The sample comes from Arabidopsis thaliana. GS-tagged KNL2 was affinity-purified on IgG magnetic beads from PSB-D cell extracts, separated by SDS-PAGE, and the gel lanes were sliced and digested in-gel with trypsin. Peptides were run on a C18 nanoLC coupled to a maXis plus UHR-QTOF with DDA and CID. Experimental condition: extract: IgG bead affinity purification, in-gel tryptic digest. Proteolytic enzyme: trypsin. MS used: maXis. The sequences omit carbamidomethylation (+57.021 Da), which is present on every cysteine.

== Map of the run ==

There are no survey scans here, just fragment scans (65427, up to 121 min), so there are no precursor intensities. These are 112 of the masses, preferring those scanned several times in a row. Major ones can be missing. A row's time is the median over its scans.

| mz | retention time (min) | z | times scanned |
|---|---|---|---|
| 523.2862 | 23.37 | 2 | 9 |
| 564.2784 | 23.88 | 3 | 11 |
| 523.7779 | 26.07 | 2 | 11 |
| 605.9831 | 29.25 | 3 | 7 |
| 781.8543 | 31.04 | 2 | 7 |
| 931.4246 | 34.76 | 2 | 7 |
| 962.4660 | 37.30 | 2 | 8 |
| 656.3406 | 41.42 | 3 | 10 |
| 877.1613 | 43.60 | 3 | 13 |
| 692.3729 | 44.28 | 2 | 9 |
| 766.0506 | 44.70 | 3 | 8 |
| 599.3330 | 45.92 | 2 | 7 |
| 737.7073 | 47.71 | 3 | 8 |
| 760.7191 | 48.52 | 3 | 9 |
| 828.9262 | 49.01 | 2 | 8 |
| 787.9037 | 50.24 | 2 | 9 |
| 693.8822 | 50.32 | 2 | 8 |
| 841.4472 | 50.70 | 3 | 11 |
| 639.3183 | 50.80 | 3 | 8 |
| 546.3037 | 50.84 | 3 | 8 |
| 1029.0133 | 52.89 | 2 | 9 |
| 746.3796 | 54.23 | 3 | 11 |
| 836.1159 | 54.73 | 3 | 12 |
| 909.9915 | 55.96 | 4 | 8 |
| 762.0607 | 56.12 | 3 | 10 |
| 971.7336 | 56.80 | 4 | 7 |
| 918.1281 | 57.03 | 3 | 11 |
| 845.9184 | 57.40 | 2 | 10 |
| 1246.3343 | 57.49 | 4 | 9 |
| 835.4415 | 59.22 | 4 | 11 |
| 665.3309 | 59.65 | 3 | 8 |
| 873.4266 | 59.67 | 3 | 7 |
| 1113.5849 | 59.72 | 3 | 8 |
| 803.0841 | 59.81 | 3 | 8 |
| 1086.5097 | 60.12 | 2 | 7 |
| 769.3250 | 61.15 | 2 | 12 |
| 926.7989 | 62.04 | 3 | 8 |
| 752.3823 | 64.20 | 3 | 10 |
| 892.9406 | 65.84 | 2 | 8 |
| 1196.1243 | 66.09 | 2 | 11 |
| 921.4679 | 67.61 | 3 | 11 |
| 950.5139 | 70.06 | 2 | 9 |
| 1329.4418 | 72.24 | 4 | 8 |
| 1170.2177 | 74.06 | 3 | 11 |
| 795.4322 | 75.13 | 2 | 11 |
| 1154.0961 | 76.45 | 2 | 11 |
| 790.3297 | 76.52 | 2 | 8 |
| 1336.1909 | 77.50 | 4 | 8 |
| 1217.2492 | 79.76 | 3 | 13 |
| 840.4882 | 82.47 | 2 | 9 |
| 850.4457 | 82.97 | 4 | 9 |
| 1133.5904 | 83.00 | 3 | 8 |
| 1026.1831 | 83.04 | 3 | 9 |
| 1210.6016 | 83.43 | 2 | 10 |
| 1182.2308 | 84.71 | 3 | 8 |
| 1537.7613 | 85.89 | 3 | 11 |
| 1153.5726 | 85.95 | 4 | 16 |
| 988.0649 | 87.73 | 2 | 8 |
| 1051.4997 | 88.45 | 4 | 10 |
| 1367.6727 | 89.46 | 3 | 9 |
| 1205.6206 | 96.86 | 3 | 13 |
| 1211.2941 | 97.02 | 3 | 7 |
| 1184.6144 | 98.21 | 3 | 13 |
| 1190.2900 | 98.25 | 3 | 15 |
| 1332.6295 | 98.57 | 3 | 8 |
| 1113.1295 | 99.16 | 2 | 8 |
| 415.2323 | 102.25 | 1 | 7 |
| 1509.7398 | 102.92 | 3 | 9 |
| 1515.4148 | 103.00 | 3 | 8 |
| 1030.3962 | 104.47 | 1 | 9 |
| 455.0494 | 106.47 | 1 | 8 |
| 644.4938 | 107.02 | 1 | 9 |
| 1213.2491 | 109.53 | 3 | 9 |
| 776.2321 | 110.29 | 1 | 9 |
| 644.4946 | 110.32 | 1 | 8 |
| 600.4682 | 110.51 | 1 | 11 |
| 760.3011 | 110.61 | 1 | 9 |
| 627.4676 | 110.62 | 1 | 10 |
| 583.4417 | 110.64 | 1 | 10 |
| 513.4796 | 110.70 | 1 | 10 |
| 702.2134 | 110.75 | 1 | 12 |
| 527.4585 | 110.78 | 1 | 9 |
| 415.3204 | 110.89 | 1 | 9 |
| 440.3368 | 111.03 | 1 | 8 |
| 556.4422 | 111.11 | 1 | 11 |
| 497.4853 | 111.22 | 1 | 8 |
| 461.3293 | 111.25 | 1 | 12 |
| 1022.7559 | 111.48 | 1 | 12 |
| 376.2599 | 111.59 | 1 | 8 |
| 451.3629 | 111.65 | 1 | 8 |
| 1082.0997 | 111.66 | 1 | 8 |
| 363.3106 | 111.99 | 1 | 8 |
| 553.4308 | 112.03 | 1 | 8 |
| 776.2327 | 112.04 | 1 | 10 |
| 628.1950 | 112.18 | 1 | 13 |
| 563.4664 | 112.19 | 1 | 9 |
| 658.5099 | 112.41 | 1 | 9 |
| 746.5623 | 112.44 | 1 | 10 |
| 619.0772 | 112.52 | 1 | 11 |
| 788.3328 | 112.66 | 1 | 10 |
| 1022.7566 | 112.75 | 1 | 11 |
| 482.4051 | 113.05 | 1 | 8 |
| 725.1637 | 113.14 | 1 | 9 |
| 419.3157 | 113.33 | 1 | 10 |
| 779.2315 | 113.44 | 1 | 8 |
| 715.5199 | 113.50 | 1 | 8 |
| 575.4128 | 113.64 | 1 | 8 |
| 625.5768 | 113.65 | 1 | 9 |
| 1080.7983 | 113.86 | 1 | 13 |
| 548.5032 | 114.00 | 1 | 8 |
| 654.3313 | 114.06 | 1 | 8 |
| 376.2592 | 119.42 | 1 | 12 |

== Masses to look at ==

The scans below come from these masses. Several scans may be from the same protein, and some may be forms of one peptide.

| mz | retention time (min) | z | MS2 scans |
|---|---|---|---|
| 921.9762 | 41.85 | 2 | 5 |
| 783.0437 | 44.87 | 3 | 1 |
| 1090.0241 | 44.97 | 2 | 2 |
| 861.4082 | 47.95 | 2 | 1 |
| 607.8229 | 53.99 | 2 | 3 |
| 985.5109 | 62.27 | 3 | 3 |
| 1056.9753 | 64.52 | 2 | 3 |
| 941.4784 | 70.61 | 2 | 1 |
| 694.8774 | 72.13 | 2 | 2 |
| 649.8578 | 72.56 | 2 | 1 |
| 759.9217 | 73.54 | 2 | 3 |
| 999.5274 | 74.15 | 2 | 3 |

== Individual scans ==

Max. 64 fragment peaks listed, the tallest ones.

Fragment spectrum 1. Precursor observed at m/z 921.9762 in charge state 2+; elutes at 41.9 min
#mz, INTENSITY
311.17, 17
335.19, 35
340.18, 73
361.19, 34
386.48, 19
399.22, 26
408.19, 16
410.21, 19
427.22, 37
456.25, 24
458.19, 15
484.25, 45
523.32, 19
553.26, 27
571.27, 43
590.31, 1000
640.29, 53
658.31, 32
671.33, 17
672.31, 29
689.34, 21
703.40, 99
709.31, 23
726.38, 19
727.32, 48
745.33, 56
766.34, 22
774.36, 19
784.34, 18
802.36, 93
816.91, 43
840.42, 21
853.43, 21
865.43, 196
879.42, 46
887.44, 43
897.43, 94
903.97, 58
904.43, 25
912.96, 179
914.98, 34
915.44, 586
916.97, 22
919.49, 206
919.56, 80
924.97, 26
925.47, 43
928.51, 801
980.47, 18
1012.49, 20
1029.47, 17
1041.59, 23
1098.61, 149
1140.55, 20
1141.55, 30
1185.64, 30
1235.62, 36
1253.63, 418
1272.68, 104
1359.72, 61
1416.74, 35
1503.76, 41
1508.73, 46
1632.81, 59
Top hit: LPESGSSSGLPQLPGTTSK
Certainty: near certain
Marked peaks: y3 at 335.19, b3 at 340.18, a4 at 399.22, b4 at 427.22, y9-NH3++ at 456.25, internal PESGS at 458.19, b5 at 484.25, b6-H2O at 553.26, b6 at 571.27, y6 at 590.31, b7-H2O at 640.29, b7 at 658.31, y7 at 703.40, b8-H2O at 727.32, b8 at 745.33, a9 at 774.36, b9-H2O at 784.34, b9 at 802.36, y17++ at 816.91, y18++ at 865.43, a10 at 887.44, b10-H2O at 897.43, precursor-H2O++ at 912.96, b10 at 915.44, y9 at 928.51, b11 at 1012.49, y10 at 1041.59, y11 at 1098.61, b12 at 1140.55, y12 at 1185.64, b13-H2O at 1235.62, b13 at 1253.63, y13 at 1272.68, y14 at 1359.72, y15 at 1416.74, y16 at 1503.76, y17 at 1632.81

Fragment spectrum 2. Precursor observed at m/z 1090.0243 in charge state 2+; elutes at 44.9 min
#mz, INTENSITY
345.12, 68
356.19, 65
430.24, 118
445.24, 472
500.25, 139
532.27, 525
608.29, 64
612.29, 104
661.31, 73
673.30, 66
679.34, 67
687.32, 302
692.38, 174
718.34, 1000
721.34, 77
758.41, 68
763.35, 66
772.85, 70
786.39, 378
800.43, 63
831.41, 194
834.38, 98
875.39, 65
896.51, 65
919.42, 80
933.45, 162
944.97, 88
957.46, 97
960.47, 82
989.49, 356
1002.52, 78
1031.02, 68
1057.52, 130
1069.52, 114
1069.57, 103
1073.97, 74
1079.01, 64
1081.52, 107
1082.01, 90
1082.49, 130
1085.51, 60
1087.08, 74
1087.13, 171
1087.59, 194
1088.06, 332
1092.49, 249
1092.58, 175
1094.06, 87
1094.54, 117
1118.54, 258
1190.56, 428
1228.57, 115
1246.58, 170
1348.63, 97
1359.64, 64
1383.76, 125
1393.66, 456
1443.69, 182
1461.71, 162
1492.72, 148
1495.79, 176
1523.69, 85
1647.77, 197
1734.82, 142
Top hit: LVEESEVFQEGTIGESPSGGK
Certainty: near certain
Marked peaks: y5 at 445.24, y6 at 532.27, y7 at 661.31, b6 at 687.32, y8 at 718.34, b7 at 786.39, y9 at 831.41, y18++ at 919.42, b8 at 933.45, y11 at 989.49, y12 at 1118.54, b10 at 1190.56, y13-H2O at 1228.57, y13 at 1246.58, b12 at 1348.63, y14 at 1393.66, b13-H2O at 1443.69, b13 at 1461.71, y15 at 1492.72, b15 at 1647.77, b16 at 1734.82

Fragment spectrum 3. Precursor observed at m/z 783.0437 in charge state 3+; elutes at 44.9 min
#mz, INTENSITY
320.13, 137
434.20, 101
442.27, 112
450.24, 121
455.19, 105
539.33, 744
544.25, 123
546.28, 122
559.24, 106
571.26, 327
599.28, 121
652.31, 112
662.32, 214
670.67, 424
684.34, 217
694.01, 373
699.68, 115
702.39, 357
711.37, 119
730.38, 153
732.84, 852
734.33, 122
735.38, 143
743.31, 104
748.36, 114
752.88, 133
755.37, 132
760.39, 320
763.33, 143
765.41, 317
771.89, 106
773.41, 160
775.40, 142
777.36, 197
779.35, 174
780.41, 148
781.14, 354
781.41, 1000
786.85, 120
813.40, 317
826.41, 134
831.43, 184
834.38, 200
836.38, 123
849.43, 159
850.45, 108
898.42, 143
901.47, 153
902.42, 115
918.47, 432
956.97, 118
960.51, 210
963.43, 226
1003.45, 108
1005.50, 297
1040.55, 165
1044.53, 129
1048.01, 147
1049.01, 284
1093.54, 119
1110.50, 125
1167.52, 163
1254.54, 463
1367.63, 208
Top hit: YSSPSQAQSLIEETAALHSGDR
Certainty: very likely
Marked peaks: b3-H2O at 320.13, y4 at 434.20, y5 at 571.26, y19+++ at 670.67, y6 at 684.34, y20+++ at 699.68, y7 at 755.37, precursor-NH3+++ at 777.36, y8 at 826.41, y16++ at 849.43, y18++ at 956.97, y19++ at 1005.50, y20++ at 1049.01, y11-H2O at 1167.52

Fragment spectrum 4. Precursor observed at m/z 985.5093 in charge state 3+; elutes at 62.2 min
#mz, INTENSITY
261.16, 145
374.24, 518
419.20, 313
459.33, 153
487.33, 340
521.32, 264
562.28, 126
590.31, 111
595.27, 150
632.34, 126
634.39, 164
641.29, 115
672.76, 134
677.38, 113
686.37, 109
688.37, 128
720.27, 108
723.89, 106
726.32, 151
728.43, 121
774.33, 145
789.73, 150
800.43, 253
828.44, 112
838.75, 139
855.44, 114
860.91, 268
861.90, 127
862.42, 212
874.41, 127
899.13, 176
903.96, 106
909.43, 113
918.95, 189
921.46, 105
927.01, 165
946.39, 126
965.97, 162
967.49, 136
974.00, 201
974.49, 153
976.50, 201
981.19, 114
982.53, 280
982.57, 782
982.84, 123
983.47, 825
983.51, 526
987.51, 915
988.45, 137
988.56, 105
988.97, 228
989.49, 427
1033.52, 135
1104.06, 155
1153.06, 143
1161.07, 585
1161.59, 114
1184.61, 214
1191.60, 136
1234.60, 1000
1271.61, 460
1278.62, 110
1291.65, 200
Top hit: LFLLFN[Deamidated]GTTGTENVAPEHNVAPGNISLK
Certainty: toss-up
Close rivals: LFLLFNGTTGTEN[Deamidated]VAPEHNVAPGNISLK - long shot
Marked peaks, taking the likeliest candidate: b2 at 261.16, b3 at 374.24, a4 at 459.33, b4 at 487.33, b5 at 634.39, y13++ at 688.37, y14++ at 723.89, y7 at 728.43, y19++ at 974.00, y23++ at 1161.07, y24++ at 1234.60, b12-NH3 at 1278.62

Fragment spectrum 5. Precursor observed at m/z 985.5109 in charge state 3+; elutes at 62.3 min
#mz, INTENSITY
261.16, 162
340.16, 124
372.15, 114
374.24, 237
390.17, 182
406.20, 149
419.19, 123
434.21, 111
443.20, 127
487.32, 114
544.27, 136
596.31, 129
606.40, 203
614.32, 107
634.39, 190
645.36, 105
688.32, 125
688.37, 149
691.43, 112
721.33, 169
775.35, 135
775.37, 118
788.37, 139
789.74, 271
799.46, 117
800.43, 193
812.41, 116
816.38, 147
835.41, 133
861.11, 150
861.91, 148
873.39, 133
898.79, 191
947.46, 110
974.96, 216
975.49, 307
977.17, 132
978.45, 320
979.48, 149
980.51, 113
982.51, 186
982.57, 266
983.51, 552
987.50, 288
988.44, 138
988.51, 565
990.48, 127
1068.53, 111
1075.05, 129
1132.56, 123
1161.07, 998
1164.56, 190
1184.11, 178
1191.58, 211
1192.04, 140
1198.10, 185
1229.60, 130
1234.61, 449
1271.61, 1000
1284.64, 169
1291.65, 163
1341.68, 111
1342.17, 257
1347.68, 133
Top hit: LFLLFN[Deamidated]GTTGTENVAPEHNVAPGNISLK
Certainty: toss-up
Close rivals: LFLLFNGTTGTEN[Deamidated]VAPEHNVAPGNISLK - long shot
Marked peaks, taking the likeliest candidate: b2 at 261.16, internal APGN at 340.16, b3 at 374.24, b4 at 487.32, a5 at 606.40, b5 at 634.39, y13++ at 688.37, y8 at 799.46, y26+++ at 898.79, y21++ at 1075.05, y23++ at 1161.07, y24++ at 1234.61, y26++ at 1347.68

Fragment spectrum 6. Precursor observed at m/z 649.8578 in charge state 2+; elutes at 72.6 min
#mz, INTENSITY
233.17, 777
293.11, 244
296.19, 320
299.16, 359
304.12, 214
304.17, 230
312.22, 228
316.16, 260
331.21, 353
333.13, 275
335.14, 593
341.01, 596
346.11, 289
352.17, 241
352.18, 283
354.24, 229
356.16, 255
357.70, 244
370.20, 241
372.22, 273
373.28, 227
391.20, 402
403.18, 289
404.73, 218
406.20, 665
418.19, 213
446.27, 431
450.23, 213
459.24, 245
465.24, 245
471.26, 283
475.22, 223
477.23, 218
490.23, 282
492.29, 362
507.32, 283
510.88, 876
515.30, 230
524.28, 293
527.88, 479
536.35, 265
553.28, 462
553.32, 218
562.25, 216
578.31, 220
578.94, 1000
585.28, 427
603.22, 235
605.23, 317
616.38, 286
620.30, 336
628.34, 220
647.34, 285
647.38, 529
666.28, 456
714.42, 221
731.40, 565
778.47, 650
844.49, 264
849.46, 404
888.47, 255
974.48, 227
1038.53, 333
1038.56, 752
Top hit: FIEMLEYILK
Certainty: likely
Marked peaks: a2 at 233.17, y3 at 373.28, y4 at 536.35, y5-H2O at 647.38, y6 at 778.47, y8 at 1038.56

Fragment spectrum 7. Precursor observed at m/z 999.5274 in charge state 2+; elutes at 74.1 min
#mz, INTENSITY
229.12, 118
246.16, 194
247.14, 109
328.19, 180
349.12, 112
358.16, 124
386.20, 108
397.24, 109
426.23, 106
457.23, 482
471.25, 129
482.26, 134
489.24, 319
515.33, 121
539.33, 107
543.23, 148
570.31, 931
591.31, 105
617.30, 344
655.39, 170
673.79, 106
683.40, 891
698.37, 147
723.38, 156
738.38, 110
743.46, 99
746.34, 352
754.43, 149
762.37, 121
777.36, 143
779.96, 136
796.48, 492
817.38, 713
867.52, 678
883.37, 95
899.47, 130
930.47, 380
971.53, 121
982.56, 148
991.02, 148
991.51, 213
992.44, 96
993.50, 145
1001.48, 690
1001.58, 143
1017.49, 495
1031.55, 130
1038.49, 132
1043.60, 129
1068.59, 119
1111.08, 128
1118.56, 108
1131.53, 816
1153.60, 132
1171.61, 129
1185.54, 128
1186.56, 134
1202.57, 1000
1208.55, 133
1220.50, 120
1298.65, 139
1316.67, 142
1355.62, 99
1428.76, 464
Top hit: DLEVLLLANSLAEQNEAR
Certainty: near certain
Marked peaks: b2 at 229.12, y2 at 246.16, b3 at 358.16, internal LANS at 386.20, b4 at 457.23, y4 at 489.24, b5 at 570.31, y5 at 617.30, b6 at 683.40, y6 at 746.34, b7 at 796.48, y7 at 817.38, b8 at 867.52, y8 at 930.47, precursor-NH3++ at 991.02, y9 at 1017.49, b10 at 1068.59, y10 at 1131.53, y11-NH3 at 1185.54, y11 at 1202.57, y12-NH3 at 1298.65, y13 at 1428.76

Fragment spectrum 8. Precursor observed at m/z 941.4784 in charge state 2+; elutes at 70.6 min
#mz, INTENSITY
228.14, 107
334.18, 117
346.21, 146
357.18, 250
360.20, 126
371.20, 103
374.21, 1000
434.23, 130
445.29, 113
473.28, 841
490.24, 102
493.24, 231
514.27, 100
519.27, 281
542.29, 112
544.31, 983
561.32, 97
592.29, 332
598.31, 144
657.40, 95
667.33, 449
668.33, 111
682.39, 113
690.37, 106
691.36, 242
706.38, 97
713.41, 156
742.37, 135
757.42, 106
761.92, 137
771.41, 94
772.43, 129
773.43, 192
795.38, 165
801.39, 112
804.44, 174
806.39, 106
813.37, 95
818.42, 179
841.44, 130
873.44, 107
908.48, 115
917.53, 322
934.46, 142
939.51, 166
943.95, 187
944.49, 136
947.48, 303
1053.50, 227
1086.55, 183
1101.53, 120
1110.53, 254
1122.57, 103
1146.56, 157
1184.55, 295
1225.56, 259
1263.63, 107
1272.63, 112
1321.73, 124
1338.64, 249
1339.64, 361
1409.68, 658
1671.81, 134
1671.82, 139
Top hit: [Delta:H(2)C(2)]-LAYVALDYEQELETAK
Certainty: very likely
Marked peaks: internal AYV at 334.18, a3 at 346.21, b3 at 374.21, b4 at 473.28, b5 at 544.31, y5 at 561.32, b6 at 657.40, y6 at 690.37, b7 at 772.43, y7-NH3 at 801.39, y7 at 818.42, y8 at 947.48, y9 at 1110.53, y10 at 1225.56, y11 at 1338.64, y11 M+1 at 1339.64, y12 at 1409.68, y14 at 1671.81

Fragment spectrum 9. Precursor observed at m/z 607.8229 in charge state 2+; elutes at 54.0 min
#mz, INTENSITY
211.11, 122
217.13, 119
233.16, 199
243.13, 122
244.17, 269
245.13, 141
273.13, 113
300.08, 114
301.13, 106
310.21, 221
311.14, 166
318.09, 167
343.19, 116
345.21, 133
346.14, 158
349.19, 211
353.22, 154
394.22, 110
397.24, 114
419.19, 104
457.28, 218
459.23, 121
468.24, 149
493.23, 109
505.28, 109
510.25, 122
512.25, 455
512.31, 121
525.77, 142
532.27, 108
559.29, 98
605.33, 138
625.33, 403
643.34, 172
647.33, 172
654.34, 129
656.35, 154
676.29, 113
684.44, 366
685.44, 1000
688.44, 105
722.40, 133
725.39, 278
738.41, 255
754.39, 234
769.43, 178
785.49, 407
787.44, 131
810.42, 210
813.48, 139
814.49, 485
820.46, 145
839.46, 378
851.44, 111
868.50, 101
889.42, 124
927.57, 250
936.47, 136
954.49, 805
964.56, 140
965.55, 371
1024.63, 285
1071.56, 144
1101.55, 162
Top hit: LFDTLLYSSR
Certainty: near certain
Marked peaks: a2 at 233.16, y2-NH3 at 245.13, y3 at 349.19, y4 at 512.25, y5 at 625.33, y6 at 738.41, y7 at 839.46, y8-H2O at 936.47, y8 at 954.49, y9 at 1101.55

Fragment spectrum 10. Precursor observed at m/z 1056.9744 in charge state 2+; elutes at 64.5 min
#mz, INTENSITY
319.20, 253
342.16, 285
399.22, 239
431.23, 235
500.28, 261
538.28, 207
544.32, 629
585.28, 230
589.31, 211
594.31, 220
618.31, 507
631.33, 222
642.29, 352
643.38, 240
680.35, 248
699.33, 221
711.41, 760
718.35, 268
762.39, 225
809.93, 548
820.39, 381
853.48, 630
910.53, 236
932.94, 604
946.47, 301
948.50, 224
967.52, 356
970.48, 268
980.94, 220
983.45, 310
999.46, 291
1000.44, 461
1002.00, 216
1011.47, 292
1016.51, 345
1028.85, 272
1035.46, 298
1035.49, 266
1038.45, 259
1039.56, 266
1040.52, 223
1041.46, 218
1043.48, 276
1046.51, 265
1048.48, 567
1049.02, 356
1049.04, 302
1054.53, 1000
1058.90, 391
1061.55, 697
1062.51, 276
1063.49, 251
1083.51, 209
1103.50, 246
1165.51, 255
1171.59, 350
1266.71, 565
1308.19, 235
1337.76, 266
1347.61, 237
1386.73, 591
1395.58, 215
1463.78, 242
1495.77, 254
Top hit: FPSLWTDSMDDLSPSDATK
Certainty: very likely
Marked peaks: y3 at 319.20, y6 at 618.31, b5 at 631.33, y18++ at 983.45, y10 at 1048.48

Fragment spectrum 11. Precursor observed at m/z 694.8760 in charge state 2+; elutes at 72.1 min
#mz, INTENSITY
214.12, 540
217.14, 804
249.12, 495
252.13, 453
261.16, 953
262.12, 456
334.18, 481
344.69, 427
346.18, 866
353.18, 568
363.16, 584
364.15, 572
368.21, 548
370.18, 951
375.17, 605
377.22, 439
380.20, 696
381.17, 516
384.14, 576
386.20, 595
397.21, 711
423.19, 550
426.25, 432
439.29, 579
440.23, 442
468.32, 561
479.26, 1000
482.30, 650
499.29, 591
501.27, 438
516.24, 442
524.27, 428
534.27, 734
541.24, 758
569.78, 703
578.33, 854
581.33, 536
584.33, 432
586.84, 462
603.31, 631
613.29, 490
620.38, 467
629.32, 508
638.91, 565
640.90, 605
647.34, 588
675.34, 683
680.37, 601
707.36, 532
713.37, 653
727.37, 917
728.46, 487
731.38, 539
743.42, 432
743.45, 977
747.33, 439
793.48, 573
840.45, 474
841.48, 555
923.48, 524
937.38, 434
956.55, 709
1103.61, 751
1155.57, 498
Top hit: unknown

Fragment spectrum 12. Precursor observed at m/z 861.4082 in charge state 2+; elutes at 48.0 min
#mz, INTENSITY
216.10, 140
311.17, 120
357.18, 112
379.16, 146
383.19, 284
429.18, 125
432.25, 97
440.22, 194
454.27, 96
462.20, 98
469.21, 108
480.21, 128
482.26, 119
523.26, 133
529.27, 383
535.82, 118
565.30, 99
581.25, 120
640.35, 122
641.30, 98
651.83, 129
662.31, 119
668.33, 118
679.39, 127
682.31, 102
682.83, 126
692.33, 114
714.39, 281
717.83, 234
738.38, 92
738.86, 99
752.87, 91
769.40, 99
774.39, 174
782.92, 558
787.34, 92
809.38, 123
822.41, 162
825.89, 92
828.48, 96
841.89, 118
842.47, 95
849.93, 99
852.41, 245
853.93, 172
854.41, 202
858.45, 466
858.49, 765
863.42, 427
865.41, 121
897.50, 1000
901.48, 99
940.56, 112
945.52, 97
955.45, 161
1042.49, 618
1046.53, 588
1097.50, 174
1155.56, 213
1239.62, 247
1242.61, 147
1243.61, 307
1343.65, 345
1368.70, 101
Top hit: TNYTSLSTDSNFLMK
Certainty: near certain
Marked peaks: b2 at 216.10, b3 at 379.16, b4-H2O at 462.20, b4 at 480.21, b6-H2O at 662.31, precursor-H2O++ at 852.41, y7 at 854.41, y8 at 955.45, y9 at 1042.49, y10 at 1155.56, y11 at 1242.61, y12 at 1343.65

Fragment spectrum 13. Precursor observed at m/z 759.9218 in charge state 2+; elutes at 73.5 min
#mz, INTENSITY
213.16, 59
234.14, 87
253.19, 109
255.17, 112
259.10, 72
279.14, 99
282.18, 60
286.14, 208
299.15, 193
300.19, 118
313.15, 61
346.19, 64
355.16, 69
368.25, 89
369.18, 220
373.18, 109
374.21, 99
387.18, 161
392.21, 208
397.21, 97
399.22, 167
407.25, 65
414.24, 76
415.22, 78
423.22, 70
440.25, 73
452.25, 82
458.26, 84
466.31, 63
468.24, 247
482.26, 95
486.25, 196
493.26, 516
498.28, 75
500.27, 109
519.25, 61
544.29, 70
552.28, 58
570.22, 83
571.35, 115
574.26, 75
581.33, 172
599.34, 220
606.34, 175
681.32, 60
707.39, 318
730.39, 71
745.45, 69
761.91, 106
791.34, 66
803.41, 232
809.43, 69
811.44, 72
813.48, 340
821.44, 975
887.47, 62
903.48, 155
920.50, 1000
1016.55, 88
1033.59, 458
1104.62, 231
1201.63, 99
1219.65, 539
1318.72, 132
Top hit: SLVDALVNTLTGTSK
Certainty: near certain
Marked peaks: internal LV at 213.16, y2 at 234.14, b3-H2O at 282.18, internal VDA at 286.14, b3 at 300.19, y4-H2O at 374.21, y4 at 392.21, b4-H2O at 397.21, internal LVDA at 399.22, b4 at 415.22, y9-NH3++ at 452.25, a5 at 458.26, b5-H2O at 468.24, b5 at 486.25, y5 at 493.26, y11-NH3++ at 544.29, a6 at 571.35, b6-H2O at 581.33, b6 at 599.34, y6 at 606.34, y7 at 707.39, y8-H2O at 803.41, y8 at 821.44, y9-NH3 at 903.48, y9 at 920.50, y10-NH3 at 1016.55, y10 at 1033.59, y11 at 1104.62, y12-H2O at 1201.63, y12 at 1219.65, y13 at 1318.72

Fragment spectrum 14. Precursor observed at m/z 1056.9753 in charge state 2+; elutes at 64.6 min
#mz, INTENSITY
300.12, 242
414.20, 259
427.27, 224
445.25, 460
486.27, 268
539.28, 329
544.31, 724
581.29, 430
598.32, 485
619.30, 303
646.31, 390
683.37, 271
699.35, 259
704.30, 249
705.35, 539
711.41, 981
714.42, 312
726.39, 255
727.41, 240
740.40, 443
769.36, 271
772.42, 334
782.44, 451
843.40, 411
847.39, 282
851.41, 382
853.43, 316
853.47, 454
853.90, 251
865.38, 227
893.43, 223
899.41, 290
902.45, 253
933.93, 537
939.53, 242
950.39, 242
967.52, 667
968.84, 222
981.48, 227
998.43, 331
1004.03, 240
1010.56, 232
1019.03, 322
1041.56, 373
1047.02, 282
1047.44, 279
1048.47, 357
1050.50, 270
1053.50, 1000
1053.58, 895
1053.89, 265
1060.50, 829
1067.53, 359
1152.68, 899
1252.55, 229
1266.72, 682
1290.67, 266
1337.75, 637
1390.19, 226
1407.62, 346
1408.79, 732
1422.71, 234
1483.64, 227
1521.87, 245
Top hit: FPSLWTDSMDDLSPSDATK
Certainty: toss-up
Marked peaks: b4 at 445.25, y7 at 705.35, b7 at 847.39, y10 at 1048.47

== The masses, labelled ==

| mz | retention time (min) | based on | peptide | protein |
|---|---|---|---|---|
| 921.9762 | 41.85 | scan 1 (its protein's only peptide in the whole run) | LPESGSSSGLPQLPGTTSK | Uncharacterized protein (A0A654FGX4) (rests on one peptide) |
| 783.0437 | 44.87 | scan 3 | YSSPSQAQSLIEETAALHSGDR | ARM repeat superfamily protein (A0A5S9X1Z6) |
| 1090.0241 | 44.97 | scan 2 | LVEESEVFQEGTIGESPSGGK | ARM repeat superfamily protein (A0A5S9X1Z6) |
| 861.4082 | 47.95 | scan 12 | TNYTSLSTDSNFLMK | ARM repeat superfamily protein (A0A5S9X1Z6) |
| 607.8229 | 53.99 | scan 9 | LFDTLLYSSR | ARM repeat superfamily protein (A0A5S9X1Z6) |
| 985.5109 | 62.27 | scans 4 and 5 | LFLLFN[Deamidated]GTTGTENVAPEHNVAPGNISLK (uncertain) | ARM repeat superfamily protein (A0A5S9X1Z6), if the peptide is right |
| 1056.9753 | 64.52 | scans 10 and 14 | FPSLWTDSMDDLSPSDATK | ARM repeat superfamily protein (A0A5S9X1Z6) |
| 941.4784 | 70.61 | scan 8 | [Delta:H(2)C(2)]-LAYVALDYEQELETAK | ACT7 |
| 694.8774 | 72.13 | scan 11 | no label | - |
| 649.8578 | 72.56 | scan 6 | FIEMLEYILK (uncertain) | ARM repeat superfamily protein (A0A5S9X1Z6), if the peptide is right |
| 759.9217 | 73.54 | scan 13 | SLVDALVNTLTGTSK | ARM repeat superfamily protein (A0A5S9X1Z6) |
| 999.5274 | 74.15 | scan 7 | DLEVLLLANSLAEQNEAR | ARM repeat superfamily protein (A0A5S9X1Z6) |

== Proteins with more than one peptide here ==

- Scans 2, 3, 4, 7, 9, 10, 12 and 13: 8 peptides of ARM repeat superfamily protein (C24_LOCUS8922, A0A5S9X1Z6). These scans cover residues 295-322, 474-491, 874-888, 916-925, 993-1007, 1014-1034, 1408-1429 and 1720-1738 of its 1825 residues. Scans 5, 6 and 14 may belong here too.